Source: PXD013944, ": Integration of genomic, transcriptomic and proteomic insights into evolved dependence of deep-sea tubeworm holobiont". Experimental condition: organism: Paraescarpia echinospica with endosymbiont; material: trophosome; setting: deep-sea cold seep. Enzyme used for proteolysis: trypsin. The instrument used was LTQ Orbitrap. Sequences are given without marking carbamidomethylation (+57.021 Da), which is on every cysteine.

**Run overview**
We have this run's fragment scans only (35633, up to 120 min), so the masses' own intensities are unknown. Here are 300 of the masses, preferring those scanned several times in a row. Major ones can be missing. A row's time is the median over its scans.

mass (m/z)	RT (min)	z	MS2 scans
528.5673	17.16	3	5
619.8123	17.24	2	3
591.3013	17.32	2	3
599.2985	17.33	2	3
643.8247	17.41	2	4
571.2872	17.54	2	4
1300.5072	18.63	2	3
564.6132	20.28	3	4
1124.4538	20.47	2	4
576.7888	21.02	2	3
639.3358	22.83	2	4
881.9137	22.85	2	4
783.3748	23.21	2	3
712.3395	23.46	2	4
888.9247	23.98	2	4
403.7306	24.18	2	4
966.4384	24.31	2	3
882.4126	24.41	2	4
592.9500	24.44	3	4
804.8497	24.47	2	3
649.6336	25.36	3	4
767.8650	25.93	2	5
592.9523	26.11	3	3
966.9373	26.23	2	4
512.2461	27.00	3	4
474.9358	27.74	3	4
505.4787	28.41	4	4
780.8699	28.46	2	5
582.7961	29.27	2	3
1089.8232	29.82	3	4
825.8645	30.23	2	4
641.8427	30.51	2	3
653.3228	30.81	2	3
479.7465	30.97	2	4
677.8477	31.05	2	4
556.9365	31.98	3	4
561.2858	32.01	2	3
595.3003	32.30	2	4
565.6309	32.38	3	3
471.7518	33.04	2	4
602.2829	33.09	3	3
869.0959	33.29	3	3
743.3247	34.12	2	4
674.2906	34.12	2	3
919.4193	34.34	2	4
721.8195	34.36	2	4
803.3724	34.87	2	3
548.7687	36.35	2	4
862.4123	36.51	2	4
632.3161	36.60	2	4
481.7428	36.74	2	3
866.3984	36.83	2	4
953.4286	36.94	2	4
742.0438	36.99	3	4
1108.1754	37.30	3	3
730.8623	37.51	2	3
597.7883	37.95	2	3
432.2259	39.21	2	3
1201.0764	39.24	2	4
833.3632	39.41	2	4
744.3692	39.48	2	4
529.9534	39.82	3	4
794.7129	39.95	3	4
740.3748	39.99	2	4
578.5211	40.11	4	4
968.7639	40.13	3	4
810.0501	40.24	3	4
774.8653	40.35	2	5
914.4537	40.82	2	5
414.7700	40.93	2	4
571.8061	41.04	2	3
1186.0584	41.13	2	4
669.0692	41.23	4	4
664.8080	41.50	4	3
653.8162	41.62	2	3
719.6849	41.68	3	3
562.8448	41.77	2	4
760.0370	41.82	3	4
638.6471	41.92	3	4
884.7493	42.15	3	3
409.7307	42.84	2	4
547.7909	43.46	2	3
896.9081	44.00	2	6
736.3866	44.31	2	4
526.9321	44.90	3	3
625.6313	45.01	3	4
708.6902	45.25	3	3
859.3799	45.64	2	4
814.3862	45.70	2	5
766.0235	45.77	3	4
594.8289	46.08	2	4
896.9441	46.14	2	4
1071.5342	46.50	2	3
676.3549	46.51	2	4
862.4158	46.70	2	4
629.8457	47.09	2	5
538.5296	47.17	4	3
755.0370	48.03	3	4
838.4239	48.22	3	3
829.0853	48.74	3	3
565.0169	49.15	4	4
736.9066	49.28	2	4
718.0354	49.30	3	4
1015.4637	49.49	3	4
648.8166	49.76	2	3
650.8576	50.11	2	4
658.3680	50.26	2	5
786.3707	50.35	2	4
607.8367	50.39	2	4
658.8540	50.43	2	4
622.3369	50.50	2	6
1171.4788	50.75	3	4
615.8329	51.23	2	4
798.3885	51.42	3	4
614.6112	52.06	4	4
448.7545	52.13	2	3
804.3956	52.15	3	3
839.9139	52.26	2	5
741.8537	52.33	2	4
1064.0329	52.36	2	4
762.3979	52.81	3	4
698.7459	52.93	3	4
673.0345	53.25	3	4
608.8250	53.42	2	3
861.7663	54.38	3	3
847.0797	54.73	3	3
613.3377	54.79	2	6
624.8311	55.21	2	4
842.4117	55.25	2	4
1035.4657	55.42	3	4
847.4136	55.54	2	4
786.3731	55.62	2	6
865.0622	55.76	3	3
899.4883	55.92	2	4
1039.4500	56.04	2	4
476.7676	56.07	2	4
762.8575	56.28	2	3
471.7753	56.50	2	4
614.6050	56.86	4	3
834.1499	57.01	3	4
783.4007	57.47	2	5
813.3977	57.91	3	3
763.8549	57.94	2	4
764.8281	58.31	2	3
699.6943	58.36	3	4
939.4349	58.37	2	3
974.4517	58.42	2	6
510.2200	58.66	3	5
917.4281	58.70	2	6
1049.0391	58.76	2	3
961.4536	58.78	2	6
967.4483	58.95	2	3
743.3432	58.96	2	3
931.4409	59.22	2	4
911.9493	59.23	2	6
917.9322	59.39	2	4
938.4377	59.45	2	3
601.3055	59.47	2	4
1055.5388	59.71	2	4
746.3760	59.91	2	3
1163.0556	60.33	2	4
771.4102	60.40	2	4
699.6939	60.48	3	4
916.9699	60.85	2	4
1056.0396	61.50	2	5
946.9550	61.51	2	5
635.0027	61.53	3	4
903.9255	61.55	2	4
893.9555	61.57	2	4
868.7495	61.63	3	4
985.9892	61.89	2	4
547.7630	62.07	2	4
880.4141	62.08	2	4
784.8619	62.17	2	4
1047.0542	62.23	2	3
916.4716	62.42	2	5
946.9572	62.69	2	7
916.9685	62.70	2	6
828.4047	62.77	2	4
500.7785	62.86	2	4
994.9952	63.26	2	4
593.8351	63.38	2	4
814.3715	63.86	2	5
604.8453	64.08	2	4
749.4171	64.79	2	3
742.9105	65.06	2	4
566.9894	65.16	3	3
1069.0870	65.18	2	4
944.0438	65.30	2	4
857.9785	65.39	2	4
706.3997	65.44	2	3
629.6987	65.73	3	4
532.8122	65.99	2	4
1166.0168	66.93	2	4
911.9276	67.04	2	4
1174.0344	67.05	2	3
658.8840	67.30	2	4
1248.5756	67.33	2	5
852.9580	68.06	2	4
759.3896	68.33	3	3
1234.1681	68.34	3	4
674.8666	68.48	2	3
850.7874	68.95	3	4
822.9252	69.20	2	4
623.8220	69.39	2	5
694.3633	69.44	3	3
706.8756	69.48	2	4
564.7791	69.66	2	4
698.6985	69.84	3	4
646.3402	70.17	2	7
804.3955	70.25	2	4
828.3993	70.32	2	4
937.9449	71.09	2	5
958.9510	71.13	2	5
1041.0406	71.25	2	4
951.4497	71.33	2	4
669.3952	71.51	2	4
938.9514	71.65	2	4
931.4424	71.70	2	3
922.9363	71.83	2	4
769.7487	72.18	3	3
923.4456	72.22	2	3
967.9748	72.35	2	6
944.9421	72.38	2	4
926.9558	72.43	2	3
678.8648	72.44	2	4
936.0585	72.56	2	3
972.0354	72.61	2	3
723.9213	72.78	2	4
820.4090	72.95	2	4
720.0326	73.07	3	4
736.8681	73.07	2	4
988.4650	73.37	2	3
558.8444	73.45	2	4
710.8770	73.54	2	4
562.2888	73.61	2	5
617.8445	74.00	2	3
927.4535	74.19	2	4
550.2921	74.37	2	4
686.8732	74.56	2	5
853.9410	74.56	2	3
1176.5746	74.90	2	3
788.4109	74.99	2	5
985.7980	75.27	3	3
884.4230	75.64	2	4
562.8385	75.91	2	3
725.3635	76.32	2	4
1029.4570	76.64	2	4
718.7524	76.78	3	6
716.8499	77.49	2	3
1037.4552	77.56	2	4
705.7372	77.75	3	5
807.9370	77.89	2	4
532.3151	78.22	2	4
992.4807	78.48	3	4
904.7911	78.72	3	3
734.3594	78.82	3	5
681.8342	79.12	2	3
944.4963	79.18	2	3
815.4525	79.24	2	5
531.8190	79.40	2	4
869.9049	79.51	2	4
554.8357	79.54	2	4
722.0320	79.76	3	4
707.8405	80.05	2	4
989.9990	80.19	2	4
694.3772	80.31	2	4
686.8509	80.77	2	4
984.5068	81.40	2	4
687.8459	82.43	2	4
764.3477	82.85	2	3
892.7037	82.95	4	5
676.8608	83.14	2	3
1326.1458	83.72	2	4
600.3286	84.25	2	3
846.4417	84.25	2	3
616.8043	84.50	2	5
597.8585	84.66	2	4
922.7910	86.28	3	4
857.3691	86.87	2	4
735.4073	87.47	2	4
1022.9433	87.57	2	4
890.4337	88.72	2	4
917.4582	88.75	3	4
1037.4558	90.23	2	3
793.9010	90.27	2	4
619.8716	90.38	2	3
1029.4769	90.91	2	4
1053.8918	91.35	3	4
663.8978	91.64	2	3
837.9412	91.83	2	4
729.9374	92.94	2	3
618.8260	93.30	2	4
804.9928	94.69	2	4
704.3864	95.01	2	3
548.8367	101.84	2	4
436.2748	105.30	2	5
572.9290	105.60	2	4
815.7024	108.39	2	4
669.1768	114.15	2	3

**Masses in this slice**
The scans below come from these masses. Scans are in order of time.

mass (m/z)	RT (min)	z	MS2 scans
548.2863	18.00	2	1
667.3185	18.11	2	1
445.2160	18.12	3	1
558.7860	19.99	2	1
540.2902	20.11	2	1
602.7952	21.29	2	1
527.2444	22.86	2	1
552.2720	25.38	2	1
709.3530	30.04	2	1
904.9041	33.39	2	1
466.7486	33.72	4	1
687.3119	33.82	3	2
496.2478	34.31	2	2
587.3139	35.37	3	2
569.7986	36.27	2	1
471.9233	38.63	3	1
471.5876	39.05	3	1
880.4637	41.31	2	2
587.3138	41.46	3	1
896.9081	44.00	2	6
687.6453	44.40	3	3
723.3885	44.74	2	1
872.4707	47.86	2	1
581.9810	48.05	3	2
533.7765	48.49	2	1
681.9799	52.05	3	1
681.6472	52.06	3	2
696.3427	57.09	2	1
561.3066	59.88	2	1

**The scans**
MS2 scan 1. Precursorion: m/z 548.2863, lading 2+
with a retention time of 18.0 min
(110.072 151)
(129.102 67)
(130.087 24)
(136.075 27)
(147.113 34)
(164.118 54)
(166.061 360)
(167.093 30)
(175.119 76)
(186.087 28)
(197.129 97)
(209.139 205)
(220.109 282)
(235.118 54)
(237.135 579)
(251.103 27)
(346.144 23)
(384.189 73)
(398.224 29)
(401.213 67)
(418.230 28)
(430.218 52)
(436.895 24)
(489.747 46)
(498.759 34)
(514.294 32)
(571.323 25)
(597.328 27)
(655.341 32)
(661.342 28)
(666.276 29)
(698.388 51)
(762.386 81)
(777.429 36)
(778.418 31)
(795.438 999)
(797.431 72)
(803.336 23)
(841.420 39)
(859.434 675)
Best candidate: VHPTM(ox)IPER (0.99)
Fragment matches: 175.119 [y1] | 401.213 [y3] | 514.294 [y4] | 661.342 [y5] | 762.386 [y6] | 859.434 [y7] | 430.218 [y7++] | 498.759 [y8++] | 237.135 [b2] | 384.189 [y3-NH3] | 698.388 [y6-CH4SO] | 795.438 [y7-CH4SO] | 841.420 [y7-H2O] | 398.224 [y7-CH4SO++] | 489.747 [y8-H2O++] | 209.139 [a2] | 235.118 [int. HP] | 346.144 [int. PTM(ox)] | 110.072 [Imm-H]

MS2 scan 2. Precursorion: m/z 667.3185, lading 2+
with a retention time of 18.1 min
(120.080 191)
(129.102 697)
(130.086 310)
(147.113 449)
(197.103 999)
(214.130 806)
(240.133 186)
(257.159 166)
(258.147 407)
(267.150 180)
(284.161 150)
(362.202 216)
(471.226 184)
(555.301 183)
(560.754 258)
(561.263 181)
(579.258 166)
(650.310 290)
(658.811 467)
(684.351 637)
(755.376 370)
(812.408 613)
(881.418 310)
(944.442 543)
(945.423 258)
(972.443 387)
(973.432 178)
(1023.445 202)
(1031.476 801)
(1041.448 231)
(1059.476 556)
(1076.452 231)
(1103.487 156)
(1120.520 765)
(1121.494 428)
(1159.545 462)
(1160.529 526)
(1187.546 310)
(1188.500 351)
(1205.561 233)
Best candidate: GRPPFEAGCSQK (0.99)
Fragment matches: 147.113 [y1] | 362.202 [y3] | 579.258 [y5] | 1023.445 [y9] | 1120.520 [y10] | 560.754 [y10++] | 214.130 [b2] | 555.301 [b5] | 684.351 [b6] | 755.376 [b7] | 812.408 [b8] | 972.443 [b9] | 1059.476 [b10] | 1187.546 [b11] | 129.102 [y1-H2O] | 130.086 [y1-NH3] | 257.159 [y2-H2O] | 258.147 [y2-NH3] | 1103.487 [y10-NH3] | 197.103 [b2-NH3] | 1041.448 [b10-H2O] | 944.442 [a9] | 1031.476 [a10] | 658.811 [prec-NH3++] | 471.226 [int. PPFE] | 120.080 [Imm-F]

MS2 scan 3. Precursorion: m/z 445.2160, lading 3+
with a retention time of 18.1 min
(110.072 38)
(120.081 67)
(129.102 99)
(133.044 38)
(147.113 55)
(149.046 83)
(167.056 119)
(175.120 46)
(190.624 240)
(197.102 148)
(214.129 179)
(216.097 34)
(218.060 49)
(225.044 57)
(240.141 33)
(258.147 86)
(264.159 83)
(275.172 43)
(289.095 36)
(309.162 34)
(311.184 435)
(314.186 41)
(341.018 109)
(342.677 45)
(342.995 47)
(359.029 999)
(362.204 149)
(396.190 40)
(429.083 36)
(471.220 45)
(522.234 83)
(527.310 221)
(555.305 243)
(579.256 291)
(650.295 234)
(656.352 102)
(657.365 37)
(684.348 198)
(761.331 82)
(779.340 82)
Same neutral mass as scan 2, at another charge and at about the same time. Recurring here: scan 2's b2, b5, b6, y1, y3 and y5.
Best candidate: GRPPFEAGCSQK (0.99)
Fragment matches: 147.113 [y1] | 275.172 [y2] | 362.204 [y3] | 522.234 [y4] | 579.256 [y5] | 650.295 [y6] | 779.340 [y7] | 214.129 [b2] | 311.184 [b3] | 555.305 [b5] | 684.348 [b6] | 342.677 [b6++] | 129.102 [y1-H2O] | 258.147 [y2-NH3] | 761.331 [y7-H2O] | 197.102 [b2-NH3] | 527.310 [a5] | 656.352 [a6] | 216.097 [int. SQ] | 218.060 [int. GC] | 289.095 [int. AGC] | 120.081 [Imm-F] | 133.044 [Imm-C(cam)]

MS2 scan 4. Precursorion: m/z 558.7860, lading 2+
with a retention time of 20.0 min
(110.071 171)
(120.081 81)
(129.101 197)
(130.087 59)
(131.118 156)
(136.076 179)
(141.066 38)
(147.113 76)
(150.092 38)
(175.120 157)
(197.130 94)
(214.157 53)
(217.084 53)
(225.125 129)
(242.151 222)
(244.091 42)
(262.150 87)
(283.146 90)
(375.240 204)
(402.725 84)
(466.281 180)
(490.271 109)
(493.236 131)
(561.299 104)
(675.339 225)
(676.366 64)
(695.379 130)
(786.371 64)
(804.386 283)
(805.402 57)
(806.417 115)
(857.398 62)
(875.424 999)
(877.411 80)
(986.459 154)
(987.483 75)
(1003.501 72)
Best candidate: LQAENADISR (0.99)
Fragment matches: 175.120 [y1] | 262.150 [y2] | 375.240 [y3] | 490.271 [y4] | 561.299 [y5] | 675.339 [y6] | 804.386 [y7] | 875.424 [y8] | 242.151 [b2] | 786.371 [y7-H2O] | 857.398 [y8-H2O] | 986.459 [y9-NH3] | 493.236 [y9-H2O++] | 225.125 [b2-NH3] | 214.157 [a2]

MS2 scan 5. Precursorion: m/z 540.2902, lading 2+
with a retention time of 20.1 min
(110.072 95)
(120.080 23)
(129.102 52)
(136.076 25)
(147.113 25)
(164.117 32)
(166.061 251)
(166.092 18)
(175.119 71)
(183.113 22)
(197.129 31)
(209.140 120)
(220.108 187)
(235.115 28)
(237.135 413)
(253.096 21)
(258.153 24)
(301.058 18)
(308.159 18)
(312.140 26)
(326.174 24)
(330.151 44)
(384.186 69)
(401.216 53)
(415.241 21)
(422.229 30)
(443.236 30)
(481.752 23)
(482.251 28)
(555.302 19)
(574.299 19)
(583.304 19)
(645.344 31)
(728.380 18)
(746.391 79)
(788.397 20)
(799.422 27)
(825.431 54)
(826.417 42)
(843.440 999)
Compared with scan 1, this peptide measures about 15.99 Da lighter. The peaks in common include that scan's b2, y1 and y3. Shifted by that mass, divided by the ion's charge: that scan's y5 to 645.344, y6 to 746.391, y7 to 843.440, y7++ to 422.229.
Best candidate: VHPTMIPER (0.99)
Fragment matches: 175.119 [y1] | 401.216 [y3] | 645.344 [y5] | 746.391 [y6] | 843.440 [y7] | 422.229 [y7++] | 237.135 [b2] | 384.186 [y3-NH3] | 728.380 [y6-H2O] | 825.431 [y7-H2O] | 826.417 [y7-NH3] | 481.752 [y8-H2O++] | 209.140 [a2] | 312.140 [int. PTM-H2O] | 330.151 [int. PTM] | 443.236 [int. PTMI] | 110.072 [Imm-H] | 482.251 [y8-H2O++ 13C]

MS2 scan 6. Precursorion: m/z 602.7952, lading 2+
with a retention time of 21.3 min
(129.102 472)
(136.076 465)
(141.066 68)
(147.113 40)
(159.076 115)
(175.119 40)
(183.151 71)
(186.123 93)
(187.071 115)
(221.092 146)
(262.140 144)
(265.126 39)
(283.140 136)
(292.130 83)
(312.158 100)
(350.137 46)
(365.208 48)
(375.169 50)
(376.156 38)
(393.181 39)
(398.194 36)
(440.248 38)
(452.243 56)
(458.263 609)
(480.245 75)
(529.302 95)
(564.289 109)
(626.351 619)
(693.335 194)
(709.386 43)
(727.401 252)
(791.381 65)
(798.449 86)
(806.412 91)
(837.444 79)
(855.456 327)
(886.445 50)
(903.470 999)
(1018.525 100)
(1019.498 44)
Best candidate: GEYGATPAPVDK (0.99)
Fragment matches: 147.113 [y1] | 262.140 [y2] | 458.263 [y4] | 529.302 [y5] | 626.351 [y6] | 727.401 [y7] | 798.449 [y8] | 855.456 [y9] | 1018.525 [y10] | 187.071 [b2] | 350.137 [b3] | 129.102 [y1-H2O] | 440.248 [y4-H2O] | 709.386 [y7-H2O] | 837.444 [y9-H2O] | 159.076 [a2] | 221.092 [int. YG] | 292.130 [int. YGA] | 312.158 [int. PVD] | 393.181 [int. YGAT] | 480.245 [int. PAPVD] | 136.076 [Imm-Y]

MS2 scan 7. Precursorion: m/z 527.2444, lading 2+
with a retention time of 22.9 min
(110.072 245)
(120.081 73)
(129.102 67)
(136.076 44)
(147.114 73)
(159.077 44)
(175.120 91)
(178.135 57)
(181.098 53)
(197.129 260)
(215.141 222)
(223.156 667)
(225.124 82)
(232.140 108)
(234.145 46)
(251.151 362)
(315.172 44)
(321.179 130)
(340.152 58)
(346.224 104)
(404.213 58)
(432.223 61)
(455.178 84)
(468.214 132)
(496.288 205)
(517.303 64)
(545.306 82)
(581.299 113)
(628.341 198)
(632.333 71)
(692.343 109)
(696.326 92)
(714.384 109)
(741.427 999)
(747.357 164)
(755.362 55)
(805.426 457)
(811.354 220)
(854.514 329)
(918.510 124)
Best candidate: ELDDLM(ox)SSK (0.99)
Fragment matches: 147.114 [y1] | 234.145 [y2] | 321.179 [y3] | 468.214 [y4] | 581.299 [y5] | 696.326 [y6] | 811.354 [y7] | 129.102 [y1-H2O] | 404.213 [y4-CH4SO] | 517.303 [y5-CH4SO] | 747.357 [y7-CH4SO] | 225.124 [b2-H2O] | 340.152 [b3-H2O] | 455.178 [b4-H2O] | 215.141 [a2]

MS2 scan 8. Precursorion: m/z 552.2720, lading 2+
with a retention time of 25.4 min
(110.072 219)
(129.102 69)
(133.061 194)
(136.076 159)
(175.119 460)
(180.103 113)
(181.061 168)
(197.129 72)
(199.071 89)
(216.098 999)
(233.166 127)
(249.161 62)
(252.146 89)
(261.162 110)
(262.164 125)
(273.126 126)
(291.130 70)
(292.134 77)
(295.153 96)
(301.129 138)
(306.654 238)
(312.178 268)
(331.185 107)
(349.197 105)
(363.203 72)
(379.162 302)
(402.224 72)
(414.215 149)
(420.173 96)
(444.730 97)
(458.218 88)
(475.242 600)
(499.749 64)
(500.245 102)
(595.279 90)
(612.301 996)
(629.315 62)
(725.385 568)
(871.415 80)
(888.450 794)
Best candidate: SQYLHYHR (0.99)
Fragment matches: 175.119 [y1] | 312.178 [y2] | 475.242 [y3] | 612.301 [y4] | 306.654 [y4++] | 725.385 [y5] | 888.450 [y6] | 444.730 [y6++] | 216.098 [b2] | 379.162 [b3] | 295.153 [y2-NH3] | 458.218 [y3-NH3] | 595.279 [y4-NH3] | 871.415 [y6-NH3] | 500.245 [y7-NH3++] | 199.071 [b2-NH3] | 301.129 [int. HY] | 414.215 [int. YLH] | 110.072 [Imm-H] | 136.076 [Imm-Y]

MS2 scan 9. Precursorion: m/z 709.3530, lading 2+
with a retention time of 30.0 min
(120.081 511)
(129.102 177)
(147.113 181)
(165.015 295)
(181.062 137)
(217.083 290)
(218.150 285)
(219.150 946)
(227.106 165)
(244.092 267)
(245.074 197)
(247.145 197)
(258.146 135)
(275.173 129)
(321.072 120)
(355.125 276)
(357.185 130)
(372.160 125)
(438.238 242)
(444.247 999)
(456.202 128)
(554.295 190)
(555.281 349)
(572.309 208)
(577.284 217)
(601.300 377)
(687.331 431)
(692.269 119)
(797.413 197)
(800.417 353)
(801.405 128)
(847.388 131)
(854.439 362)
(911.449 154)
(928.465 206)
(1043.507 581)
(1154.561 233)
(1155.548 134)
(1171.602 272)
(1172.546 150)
Best candidate: FVQDQLDQPEAK (0.99)
Fragment matches: 147.113 [y1] | 218.150 [y2] | 444.247 [y4] | 572.309 [y5] | 687.331 [y6] | 800.417 [y7] | 928.465 [y8] | 1043.507 [y9] | 247.145 [b2] | 129.102 [y1-H2O] | 554.295 [y5-H2O] | 555.281 [y5-NH3] | 911.449 [y8-NH3] | 577.284 [y10-H2O++] | 219.150 [a2] | 244.092 [int. QD] | 120.081 [Imm-F]

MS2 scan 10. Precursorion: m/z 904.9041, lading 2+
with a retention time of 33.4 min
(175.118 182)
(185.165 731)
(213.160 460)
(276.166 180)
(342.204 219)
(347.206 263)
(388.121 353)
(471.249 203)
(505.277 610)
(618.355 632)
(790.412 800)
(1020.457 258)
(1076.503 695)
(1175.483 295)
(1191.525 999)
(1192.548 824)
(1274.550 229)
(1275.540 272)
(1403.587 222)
Best candidate: VLEEM(ox)DGNDGDISAATR (0.99)
Fragment matches: 175.118 [y1] | 276.166 [y2] | 347.206 [y3] | 505.277 [y5] | 618.355 [y6] | 790.412 [y8] | 1076.503 [y11] | 1191.525 [y12] | 213.160 [b2] | 342.204 [b3] | 471.249 [b4] | 185.165 [a2]

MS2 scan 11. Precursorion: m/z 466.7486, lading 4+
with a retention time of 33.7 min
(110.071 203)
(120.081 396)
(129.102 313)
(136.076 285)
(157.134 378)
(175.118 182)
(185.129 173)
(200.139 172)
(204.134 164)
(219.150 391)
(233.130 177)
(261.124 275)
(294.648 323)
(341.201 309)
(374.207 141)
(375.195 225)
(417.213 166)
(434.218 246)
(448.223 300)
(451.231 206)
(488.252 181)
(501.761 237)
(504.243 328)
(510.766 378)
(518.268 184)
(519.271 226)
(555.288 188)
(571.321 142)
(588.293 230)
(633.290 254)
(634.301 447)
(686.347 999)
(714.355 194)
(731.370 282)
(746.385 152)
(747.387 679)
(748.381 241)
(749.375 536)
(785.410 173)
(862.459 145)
Best candidate: DKPYINIGTIGHVDHGK (0.90)
Fragment matches: 204.134 [y2] | 555.288 [y5] | 749.375 [y7] | 375.195 [y7++] | 862.459 [y8] | 510.766 [y10++] | 504.243 [b4] | 731.370 [b6] | 501.761 [b9++] | 129.102 [y1-H2O] | 714.355 [b6-NH3] | 374.207 [int. PYI] | 488.252 [int. PYIN] | 110.071 [Imm-H] | 136.076 [Imm-Y]

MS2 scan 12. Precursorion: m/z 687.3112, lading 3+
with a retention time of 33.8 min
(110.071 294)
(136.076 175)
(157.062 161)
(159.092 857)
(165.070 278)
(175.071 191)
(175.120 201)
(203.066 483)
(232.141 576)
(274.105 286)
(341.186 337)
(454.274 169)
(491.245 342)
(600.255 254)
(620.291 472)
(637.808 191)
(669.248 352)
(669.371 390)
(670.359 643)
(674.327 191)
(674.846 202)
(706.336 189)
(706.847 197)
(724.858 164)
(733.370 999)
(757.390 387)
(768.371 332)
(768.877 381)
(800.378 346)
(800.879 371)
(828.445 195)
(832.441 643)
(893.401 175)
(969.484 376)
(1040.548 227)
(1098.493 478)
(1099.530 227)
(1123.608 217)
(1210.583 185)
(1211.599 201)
Best candidate: SDAWSTHSM(ox)AHVLEMQGR isolated at M+1 (0.99)
Fragment matches: 175.120 [y1] | 232.141 [y2] | 491.245 [y4] | 620.291 [y5] | 733.370 [y6] | 832.441 [y7] | 969.484 [y8] | 1040.548 [y9] | 637.808 [y11++] | 706.336 [y12++] | 800.378 [y14++] | 893.401 [y15++] | 203.066 [b2] | 274.105 [b3] | 175.071 [a2] | 110.071 [Imm-H] | 159.092 [Imm-W] | 800.879 [y14++ 13C]

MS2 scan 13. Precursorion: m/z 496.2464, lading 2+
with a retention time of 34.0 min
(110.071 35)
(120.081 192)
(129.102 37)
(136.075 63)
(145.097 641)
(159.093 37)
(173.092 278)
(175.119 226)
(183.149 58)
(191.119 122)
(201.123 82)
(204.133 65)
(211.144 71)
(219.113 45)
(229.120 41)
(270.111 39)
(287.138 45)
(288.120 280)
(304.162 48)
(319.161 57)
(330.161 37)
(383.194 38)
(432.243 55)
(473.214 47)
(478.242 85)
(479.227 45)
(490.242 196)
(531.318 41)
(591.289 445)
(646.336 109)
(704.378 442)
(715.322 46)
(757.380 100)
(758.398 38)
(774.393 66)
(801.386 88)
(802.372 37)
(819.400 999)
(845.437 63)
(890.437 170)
Best candidate: TADLTWER (0.99)
Fragment matches: 175.119 [y1] | 304.162 [y2] | 490.242 [y3] | 591.289 [y4] | 704.378 [y5] | 819.400 [y6] | 890.437 [y7] | 173.092 [b2] | 288.120 [b3] | 287.138 [y2-NH3] | 473.214 [y3-NH3] | 801.386 [y6-H2O] | 802.372 [y6-NH3] | 270.111 [b3-H2O] | 383.194 [b4-H2O] | 145.097 [a2] | 201.123 [int. DL-CO] | 229.120 [int. DL] | 159.093 [Imm-W]

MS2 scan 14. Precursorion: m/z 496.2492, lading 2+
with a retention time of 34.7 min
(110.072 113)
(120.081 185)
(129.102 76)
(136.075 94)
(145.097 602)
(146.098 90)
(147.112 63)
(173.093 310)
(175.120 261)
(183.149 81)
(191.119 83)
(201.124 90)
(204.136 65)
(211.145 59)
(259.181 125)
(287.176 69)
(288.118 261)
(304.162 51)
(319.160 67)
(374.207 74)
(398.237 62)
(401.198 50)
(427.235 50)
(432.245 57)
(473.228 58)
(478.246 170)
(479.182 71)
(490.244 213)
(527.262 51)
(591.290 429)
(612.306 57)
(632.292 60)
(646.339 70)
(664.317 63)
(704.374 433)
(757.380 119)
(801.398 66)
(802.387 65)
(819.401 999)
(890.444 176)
The same precursor as scan 13. Recurring here: scan 13's b3, y1, y2, y3, y4, y5, y6 and y7.
Best candidate: TADLTWER (0.99)
Fragment matches: 175.120 [y1] | 304.162 [y2] | 490.244 [y3] | 591.290 [y4] | 704.374 [y5] | 819.401 [y6] | 890.444 [y7] | 173.093 [b2] | 288.118 [b3] | 801.398 [y6-H2O] | 145.097 [a2]

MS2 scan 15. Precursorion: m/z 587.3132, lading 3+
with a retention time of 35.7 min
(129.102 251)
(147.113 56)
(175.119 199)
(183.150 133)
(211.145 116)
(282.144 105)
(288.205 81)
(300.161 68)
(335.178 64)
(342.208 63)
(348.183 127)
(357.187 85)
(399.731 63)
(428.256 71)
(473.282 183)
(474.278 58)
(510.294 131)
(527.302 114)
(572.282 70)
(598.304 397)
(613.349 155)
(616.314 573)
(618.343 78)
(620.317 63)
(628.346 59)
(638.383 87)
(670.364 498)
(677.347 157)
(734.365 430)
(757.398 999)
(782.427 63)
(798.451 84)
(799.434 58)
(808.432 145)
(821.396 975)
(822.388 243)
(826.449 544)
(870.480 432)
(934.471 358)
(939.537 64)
Best candidate: GMKPTTPIISGGM(ox)NALR (0.99)
Fragment matches: 175.119 [y1] | 288.205 [y2] | 473.282 [y4] | 620.317 [y5] | 677.347 [y6] | 734.365 [y7] | 821.396 [y8] | 934.471 [y9] | 616.314 [b6] | 357.187 [b7++] | 826.449 [b8] | 939.537 [b9] | 670.364 [y7-CH4SO] | 757.398 [y8-CH4SO] | 870.480 [y9-CH4SO] | 598.304 [b6-H2O] | 348.183 [b7-H2O++] | 808.432 [b8-H2O] | 798.451 [a8] | 183.150 [int. PI-CO] | 211.145 [int. PI] | 510.294 [int. PTTPI]

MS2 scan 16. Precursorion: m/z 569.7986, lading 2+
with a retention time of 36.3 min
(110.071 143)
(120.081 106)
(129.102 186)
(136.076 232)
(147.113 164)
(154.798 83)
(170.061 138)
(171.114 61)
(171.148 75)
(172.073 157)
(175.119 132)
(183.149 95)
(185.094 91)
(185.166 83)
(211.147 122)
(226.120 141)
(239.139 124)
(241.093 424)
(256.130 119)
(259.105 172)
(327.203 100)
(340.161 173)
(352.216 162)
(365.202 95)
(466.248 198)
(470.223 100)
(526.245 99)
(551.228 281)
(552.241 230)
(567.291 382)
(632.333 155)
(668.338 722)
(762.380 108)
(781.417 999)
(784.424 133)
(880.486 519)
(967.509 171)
Best candidate: NGSVLTTGFSR (0.99)
Fragment matches: 175.119 [y1] | 466.248 [y4] | 567.291 [y5] | 668.338 [y6] | 781.417 [y7] | 880.486 [y8] | 967.509 [y9] | 172.073 [b2] | 259.105 [b3] | 241.093 [b3-H2O] | 340.161 [b4-H2O] | 120.081 [Imm-F]

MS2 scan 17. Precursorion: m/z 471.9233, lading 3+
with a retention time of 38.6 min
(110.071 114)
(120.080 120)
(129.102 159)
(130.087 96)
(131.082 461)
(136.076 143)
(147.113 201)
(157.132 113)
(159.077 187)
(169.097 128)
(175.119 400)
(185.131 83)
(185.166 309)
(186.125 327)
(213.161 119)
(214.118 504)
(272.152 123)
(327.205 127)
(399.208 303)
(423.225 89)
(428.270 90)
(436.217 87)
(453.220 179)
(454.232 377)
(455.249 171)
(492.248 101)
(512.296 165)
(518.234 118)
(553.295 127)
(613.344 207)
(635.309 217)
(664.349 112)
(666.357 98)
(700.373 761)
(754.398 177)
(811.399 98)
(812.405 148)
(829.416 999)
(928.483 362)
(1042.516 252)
Best candidate: SAIVNVESTLSHR isolated at M+1 (0.99)
Fragment matches: 175.119 [y1] | 399.208 [y3] | 512.296 [y4] | 613.344 [y5] | 700.373 [y6] | 829.416 [y7] | 928.483 [y8] | 1042.516 [y9] | 159.077 [b2] | 811.399 [y7-H2O] | 812.405 [y7-NH3] | 131.082 [a2] | 185.166 [int. IV-CO] | 186.125 [int. VN-CO] | 213.161 [int. IV] | 214.118 [int. VN] | 327.205 [int. IVN] | 110.071 [Imm-H]

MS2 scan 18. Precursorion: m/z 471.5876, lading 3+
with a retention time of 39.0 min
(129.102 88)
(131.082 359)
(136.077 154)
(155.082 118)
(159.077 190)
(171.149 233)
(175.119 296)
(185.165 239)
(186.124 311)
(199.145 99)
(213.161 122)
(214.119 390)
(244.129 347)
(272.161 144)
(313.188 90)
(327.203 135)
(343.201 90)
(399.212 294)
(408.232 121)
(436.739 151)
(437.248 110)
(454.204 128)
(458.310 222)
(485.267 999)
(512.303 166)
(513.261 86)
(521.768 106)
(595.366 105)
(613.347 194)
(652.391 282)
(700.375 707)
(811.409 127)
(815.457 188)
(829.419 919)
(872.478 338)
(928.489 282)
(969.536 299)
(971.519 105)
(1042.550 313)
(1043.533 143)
Best candidate: SAIVNVESTLSHR (0.99)
Fragment matches: 175.119 [y1] | 399.212 [y3] | 512.303 [y4] | 613.347 [y5] | 700.375 [y6] | 829.419 [y7] | 928.489 [y8] | 521.768 [y9++] | 159.077 [b2] | 272.161 [b3] | 485.267 [b5] | 811.409 [y7-H2O] | 513.261 [y9-NH3++] | 131.082 [a2] | 185.165 [int. IV-CO] | 186.124 [int. VN-CO] | 213.161 [int. IV] | 214.119 [int. VN] | 313.188 [int. VNV] | 327.203 [int. IVN]

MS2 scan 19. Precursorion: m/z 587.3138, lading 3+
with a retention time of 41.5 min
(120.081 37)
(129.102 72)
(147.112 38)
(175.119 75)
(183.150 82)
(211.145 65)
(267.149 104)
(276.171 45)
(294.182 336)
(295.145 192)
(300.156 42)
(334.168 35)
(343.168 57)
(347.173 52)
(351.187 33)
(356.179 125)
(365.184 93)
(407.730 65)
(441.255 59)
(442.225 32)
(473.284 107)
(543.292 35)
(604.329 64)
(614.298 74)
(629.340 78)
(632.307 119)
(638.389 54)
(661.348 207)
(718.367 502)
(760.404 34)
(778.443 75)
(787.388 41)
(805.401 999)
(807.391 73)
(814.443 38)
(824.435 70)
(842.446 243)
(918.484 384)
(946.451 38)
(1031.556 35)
Best candidate: GM(ox)KPTTPIISGGMNALR (0.99)
Fragment matches: 175.119 [y1] | 473.284 [y4] | 604.329 [y5] | 661.348 [y6] | 718.367 [y7] | 805.401 [y8] | 918.484 [y9] | 778.443 [y15++] | 632.307 [b6] | 365.184 [b7++] | 842.446 [b8] | 787.388 [y8-H2O] | 614.298 [b6-H2O] | 356.179 [b7-H2O++] | 824.435 [b8-H2O] | 183.150 [int. PI-CO] | 211.145 [int. PI] | 300.156 [int. PTT]

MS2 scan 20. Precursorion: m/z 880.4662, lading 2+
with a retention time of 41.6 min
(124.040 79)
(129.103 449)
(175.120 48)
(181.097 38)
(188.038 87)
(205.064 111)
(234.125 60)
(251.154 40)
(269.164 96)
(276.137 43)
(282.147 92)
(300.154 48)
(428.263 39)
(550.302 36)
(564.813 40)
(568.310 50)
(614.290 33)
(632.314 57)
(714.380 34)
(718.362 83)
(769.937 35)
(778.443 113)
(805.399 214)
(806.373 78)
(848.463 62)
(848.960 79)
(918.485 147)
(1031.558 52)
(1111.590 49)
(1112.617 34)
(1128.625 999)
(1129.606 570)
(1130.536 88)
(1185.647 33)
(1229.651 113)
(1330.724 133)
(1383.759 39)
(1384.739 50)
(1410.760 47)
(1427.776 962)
The same neutral mass as scan 19, at another charge and at about the same time. The peaks in common include that scan's b6, y1, y7, y8, y9 and y15++.
Best candidate: GM(ox)KPTTPIISGGMNALR (0.99)
Fragment matches: 175.120 [y1] | 718.362 [y7] | 805.399 [y8] | 918.485 [y9] | 1031.558 [y10] | 1128.625 [y11] | 564.813 [y11++] | 1229.651 [y12] | 1330.724 [y13] | 1427.776 [y14] | 714.380 [y14++] | 778.443 [y15++] | 205.064 [b2] | 632.314 [b6] | 550.302 [b11++] | 1111.590 [y11-NH3] | 1410.760 [y14-NH3] | 269.164 [b3-CH4SO] | 568.310 [b6-CH4SO] | 614.290 [b6-H2O] | 848.463 [prec-CH4SO++] | 276.137 [int. M(ox)K] | 282.147 [int. PTT-H2O] | 300.154 [int. PTT] | 848.960 [prec-CH4SO++ 13C]

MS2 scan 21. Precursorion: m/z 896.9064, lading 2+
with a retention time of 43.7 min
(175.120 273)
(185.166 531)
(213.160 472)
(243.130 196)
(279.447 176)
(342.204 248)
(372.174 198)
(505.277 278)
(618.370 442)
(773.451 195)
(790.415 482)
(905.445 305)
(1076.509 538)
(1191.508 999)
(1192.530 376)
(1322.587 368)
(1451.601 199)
Against scan 10, the neutral mass is about 16.00 Da lighter. The peaks in common include that scan's b2, b3, y1, y5, y6, y8, y11 and y12.
Best candidate: VLEEMDGNDGDISAATR (0.99)
Fragment matches: 175.120 [y1] | 505.277 [y5] | 618.370 [y6] | 790.415 [y8] | 905.445 [y9] | 1076.509 [y11] | 1191.508 [y12] | 1322.587 [y13] | 1451.601 [y14] | 213.160 [b2] | 342.204 [b3] | 185.166 [a2]

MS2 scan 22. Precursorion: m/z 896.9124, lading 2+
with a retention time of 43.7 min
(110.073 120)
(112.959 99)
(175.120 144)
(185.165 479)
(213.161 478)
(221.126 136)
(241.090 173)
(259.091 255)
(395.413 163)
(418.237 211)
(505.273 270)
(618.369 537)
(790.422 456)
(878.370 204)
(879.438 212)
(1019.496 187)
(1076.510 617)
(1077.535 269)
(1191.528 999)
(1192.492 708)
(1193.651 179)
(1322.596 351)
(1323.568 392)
The same precursor as scan 21 and at about the same time. Recurring here: scan 21's b2, y1, y5, y6, y11 and y12.
Best candidate: VLEEMDGNDGDISAATR (0.90)
Fragment matches: 175.120 [y1] | 418.237 [y4] | 505.273 [y5] | 618.369 [y6] | 1076.510 [y11] | 1191.528 [y12] | 213.161 [b2] | 185.165 [a2] | 259.091 [int. EE]

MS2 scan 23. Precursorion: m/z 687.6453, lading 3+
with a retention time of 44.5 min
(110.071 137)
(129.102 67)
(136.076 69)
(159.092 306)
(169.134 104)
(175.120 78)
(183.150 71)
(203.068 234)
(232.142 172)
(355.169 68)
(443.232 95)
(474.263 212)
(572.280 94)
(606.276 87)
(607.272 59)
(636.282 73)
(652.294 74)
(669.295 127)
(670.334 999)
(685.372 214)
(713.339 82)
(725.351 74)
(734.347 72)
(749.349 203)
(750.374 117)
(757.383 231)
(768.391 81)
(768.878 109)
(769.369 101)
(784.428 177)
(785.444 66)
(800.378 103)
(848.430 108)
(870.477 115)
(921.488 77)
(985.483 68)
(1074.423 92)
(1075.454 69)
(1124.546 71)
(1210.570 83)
Best candidate: SDAWSTHSMAHVLEM(ox)QGR isolated at M+2 (0.90)
Fragment matches: 175.120 [y1] | 232.142 [y2] | 636.282 [y5] | 749.349 [y6] | 848.430 [y7] | 985.483 [y8] | 800.378 [y14++] | 203.068 [b2] | 1074.423 [b10] | 572.280 [y5-CH4SO] | 110.071 [Imm-H] | 159.092 [Imm-W]

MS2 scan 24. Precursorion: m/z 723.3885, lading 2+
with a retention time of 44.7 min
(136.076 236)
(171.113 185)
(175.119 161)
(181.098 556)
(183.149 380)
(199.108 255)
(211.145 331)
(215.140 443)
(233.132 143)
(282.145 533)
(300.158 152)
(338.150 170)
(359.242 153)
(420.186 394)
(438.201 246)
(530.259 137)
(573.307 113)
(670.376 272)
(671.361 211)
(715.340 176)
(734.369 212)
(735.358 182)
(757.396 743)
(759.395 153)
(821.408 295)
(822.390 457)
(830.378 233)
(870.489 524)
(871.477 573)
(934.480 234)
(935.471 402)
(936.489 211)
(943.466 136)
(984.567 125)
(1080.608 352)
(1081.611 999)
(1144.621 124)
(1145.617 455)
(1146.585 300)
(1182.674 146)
Best candidate: no peptide assigned

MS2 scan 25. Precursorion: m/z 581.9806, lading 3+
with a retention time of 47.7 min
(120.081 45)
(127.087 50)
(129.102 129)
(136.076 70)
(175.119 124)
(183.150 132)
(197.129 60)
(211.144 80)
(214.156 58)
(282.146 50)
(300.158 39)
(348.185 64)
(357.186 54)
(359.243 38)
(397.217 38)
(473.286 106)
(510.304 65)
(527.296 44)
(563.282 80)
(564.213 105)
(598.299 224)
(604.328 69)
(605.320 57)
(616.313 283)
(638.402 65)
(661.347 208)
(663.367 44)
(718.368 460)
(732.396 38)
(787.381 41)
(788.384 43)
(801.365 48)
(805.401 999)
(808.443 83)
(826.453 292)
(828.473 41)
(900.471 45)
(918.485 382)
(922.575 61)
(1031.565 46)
Compared with scan 15, this peptide measures about 16.00 Da lighter. Recurring here: scan 15's b6, b7++, b8, y1 and y4. Shifted by that mass: scan 15's y5 to 604.328, y6 to 661.347, y7 to 718.368, y8 to 805.401, y9 to 918.485.
Best candidate: GMKPTTPIISGGMNALR (0.99)
Fragment matches: 175.119 [y1] | 359.243 [y3] | 473.286 [y4] | 604.328 [y5] | 661.347 [y6] | 718.368 [y7] | 805.401 [y8] | 918.485 [y9] | 1031.565 [y10] | 616.313 [b6] | 357.186 [b7++] | 826.453 [b8] | 787.381 [y8-H2O] | 788.384 [y8-NH3] | 900.471 [y9-H2O] | 598.299 [b6-H2O] | 348.185 [b7-H2O++] | 808.443 [b8-H2O] | 183.150 [int. PI-CO] | 211.144 [int. PI] | 282.146 [int. PTT-H2O] | 300.158 [int. PTT]

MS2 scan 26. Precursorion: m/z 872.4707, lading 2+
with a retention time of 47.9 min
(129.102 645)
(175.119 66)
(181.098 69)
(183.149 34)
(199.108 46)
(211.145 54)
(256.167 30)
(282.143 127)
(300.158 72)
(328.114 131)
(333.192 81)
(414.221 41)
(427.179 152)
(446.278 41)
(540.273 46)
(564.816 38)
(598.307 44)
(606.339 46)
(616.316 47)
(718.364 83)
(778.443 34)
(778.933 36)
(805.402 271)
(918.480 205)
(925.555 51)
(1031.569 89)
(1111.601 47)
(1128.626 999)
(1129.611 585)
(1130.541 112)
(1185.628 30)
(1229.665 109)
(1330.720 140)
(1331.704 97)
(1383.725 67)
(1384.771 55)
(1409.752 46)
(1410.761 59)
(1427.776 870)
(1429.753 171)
Same neutral mass as scan 25, at another charge and at about the same time. The peaks in common include that scan's b6, y1, y7, y8, y9 and y10.
Best candidate: GMKPTTPIISGGMNALR (0.99)
Fragment matches: 175.119 [y1] | 718.364 [y7] | 805.402 [y8] | 918.480 [y9] | 1031.569 [y10] | 1128.626 [y11] | 564.816 [y11++] | 1229.665 [y12] | 1330.720 [y13] | 1427.776 [y14] | 778.443 [y15++] | 414.221 [b4] | 616.316 [b6] | 1111.601 [y11-NH3] | 606.339 [y12-H2O++] | 1409.752 [y14-H2O] | 1410.761 [y14-NH3] | 598.307 [b6-H2O] | 181.098 [int. PT-H2O] | 183.149 [int. PI-CO] | 199.108 [int. PT] | 211.145 [int. PI] | 300.158 [int. PTT]

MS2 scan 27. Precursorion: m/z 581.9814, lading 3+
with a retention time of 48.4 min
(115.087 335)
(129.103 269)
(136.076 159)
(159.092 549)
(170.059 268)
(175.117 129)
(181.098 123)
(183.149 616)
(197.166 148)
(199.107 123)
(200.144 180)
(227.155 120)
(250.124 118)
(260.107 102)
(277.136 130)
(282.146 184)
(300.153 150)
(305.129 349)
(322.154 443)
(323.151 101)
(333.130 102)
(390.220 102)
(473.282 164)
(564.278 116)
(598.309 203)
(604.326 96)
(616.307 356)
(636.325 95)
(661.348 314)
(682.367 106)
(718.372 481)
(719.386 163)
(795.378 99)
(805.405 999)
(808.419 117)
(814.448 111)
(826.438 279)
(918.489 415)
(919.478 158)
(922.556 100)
Same precursor as scan 25. The peaks in common include scan 25's b8, y1, y4, y5, y6, y7, y8 and y9.
Best candidate: GMKPTTPIISGGMNALR (0.99)
Fragment matches: 175.117 [y1] | 473.282 [y4] | 604.326 [y5] | 661.348 [y6] | 718.372 [y7] | 805.405 [y8] | 918.489 [y9] | 616.307 [b6] | 826.438 [b8] | 636.325 [b13++] | 598.309 [b6-H2O] | 282.146 [int. PTT-H2O] | 300.153 [int. PTT]

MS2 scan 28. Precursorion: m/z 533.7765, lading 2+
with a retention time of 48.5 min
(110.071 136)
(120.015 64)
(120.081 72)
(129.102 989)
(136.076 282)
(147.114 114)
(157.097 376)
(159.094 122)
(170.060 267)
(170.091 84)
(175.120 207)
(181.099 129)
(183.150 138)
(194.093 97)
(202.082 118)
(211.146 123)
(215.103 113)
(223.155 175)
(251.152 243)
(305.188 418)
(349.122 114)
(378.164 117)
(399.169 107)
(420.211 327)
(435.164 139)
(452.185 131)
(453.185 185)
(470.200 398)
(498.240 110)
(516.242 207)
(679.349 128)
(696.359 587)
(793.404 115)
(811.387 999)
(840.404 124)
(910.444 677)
Best candidate: GVVDYLDGTK (0.99)
Fragment matches: 147.114 [y1] | 305.188 [y3] | 420.211 [y4] | 696.359 [y6] | 811.387 [y7] | 910.444 [y8] | 157.097 [b2] | 516.242 [b5-H2O] | 129.102 [a2] | 215.103 [int. VD] | 136.076 [Imm-Y]

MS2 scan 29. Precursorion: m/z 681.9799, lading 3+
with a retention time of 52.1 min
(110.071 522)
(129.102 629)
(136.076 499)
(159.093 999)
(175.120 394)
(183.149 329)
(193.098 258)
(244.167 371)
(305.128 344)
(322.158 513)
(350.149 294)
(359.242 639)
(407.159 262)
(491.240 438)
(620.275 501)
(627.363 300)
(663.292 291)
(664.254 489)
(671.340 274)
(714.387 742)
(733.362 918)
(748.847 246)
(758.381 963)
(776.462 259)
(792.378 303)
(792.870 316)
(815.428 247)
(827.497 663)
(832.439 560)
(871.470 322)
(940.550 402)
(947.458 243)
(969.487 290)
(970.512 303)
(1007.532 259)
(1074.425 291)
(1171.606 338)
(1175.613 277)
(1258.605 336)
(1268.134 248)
Best candidate: SDAWSTHSMAHVLEMQGR isolated at M+1 (0.99)
Fragment matches: 175.120 [y1] | 491.240 [y4] | 620.275 [y5] | 733.362 [y6] | 832.439 [y7] | 969.487 [y8] | 1258.605 [y11] | 748.847 [y13++] | 792.378 [y14++] | 1074.425 [b10] | 110.071 [Imm-H] | 159.093 [Imm-W]

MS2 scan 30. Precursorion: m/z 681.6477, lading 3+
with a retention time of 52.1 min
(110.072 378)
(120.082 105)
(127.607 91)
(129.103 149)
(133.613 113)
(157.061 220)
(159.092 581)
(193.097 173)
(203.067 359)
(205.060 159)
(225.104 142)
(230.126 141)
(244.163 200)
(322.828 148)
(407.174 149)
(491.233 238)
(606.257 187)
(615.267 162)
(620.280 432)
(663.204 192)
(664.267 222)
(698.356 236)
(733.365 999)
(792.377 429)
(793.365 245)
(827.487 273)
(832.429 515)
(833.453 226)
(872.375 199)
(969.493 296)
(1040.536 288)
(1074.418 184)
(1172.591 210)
Best candidate: SDAWSTHSMAHVLEMQGR (0.90)
Fragment matches: 491.233 [y4] | 620.280 [y5] | 733.365 [y6] | 832.429 [y7] | 969.493 [y8] | 1040.536 [y9] | 792.377 [y14++] | 203.067 [b2] | 1074.418 [b10] | 606.257 [b11++] | 110.072 [Imm-H] | 159.092 [Imm-W]

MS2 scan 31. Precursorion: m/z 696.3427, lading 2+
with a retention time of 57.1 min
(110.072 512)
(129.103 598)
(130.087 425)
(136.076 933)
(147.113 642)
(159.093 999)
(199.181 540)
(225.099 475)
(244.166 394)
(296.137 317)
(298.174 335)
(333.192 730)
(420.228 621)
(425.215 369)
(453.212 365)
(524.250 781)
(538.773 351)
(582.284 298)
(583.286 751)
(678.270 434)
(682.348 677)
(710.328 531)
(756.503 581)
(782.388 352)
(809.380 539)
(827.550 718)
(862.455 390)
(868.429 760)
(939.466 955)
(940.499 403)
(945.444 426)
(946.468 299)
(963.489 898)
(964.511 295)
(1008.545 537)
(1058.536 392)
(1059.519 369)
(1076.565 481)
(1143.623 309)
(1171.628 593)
Best candidate: LDSHAWVYSWK (0.99)
Fragment matches: 147.113 [y1] | 333.192 [y2] | 420.228 [y3] | 583.286 [y4] | 682.348 [y5] | 868.429 [y6] | 939.466 [y7] | 538.773 [y8++] | 582.284 [y9++] | 453.212 [b4] | 524.250 [b5] | 710.328 [b6] | 809.380 [b7] | 129.103 [y1-H2O] | 130.087 [y1-NH3] | 1058.536 [y8-H2O] | 1059.519 [y8-NH3] | 425.215 [a4] | 225.099 [int. SH] | 296.137 [int. SHA] | 110.072 [Imm-H] | 136.076 [Imm-Y] | 159.093 [Imm-W]

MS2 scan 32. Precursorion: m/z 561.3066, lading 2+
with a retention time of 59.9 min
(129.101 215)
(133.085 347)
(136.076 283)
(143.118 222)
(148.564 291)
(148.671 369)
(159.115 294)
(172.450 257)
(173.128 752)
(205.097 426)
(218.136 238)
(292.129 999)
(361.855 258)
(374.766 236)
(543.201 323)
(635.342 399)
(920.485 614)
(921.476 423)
Best candidate: no peptide assigned

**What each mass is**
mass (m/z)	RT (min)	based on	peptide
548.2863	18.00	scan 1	VHPTM(ox)IPER
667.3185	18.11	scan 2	GRPPFEAGCSQK
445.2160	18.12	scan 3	GRPPFEAGCSQK
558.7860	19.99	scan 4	LQAENADISR
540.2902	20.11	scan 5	VHPTMIPER
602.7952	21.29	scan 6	GEYGATPAPVDK
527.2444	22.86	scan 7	ELDDLM(ox)SSK
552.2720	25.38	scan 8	SQYLHYHR
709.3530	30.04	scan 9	FVQDQLDQPEAK
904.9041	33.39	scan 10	VLEEM(ox)DGNDGDISAATR
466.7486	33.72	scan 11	DKPYINIGTIGHVDHGK
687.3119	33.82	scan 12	SDAWSTHSM(ox)AHVLEMQGR isolated at M+1
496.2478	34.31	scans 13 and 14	TADLTWER
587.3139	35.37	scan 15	GMKPTTPIISGGM(ox)NALR
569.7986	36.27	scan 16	NGSVLTTGFSR
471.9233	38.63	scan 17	SAIVNVESTLSHR isolated at M+1
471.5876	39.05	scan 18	SAIVNVESTLSHR
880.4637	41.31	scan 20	GM(ox)KPTTPIISGGMNALR
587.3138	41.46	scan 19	GM(ox)KPTTPIISGGMNALR
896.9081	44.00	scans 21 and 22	VLEEMDGNDGDISAATR
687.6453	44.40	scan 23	SDAWSTHSMAHVLEM(ox)QGR isolated at M+2
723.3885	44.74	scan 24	unlabelled
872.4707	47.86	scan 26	GMKPTTPIISGGMNALR
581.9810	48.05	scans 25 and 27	GMKPTTPIISGGMNALR
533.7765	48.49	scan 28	GVVDYLDGTK
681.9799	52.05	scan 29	SDAWSTHSMAHVLEMQGR isolated at M+1
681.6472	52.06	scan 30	SDAWSTHSMAHVLEMQGR
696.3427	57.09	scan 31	LDSHAWVYSWK
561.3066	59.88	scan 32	unlabelled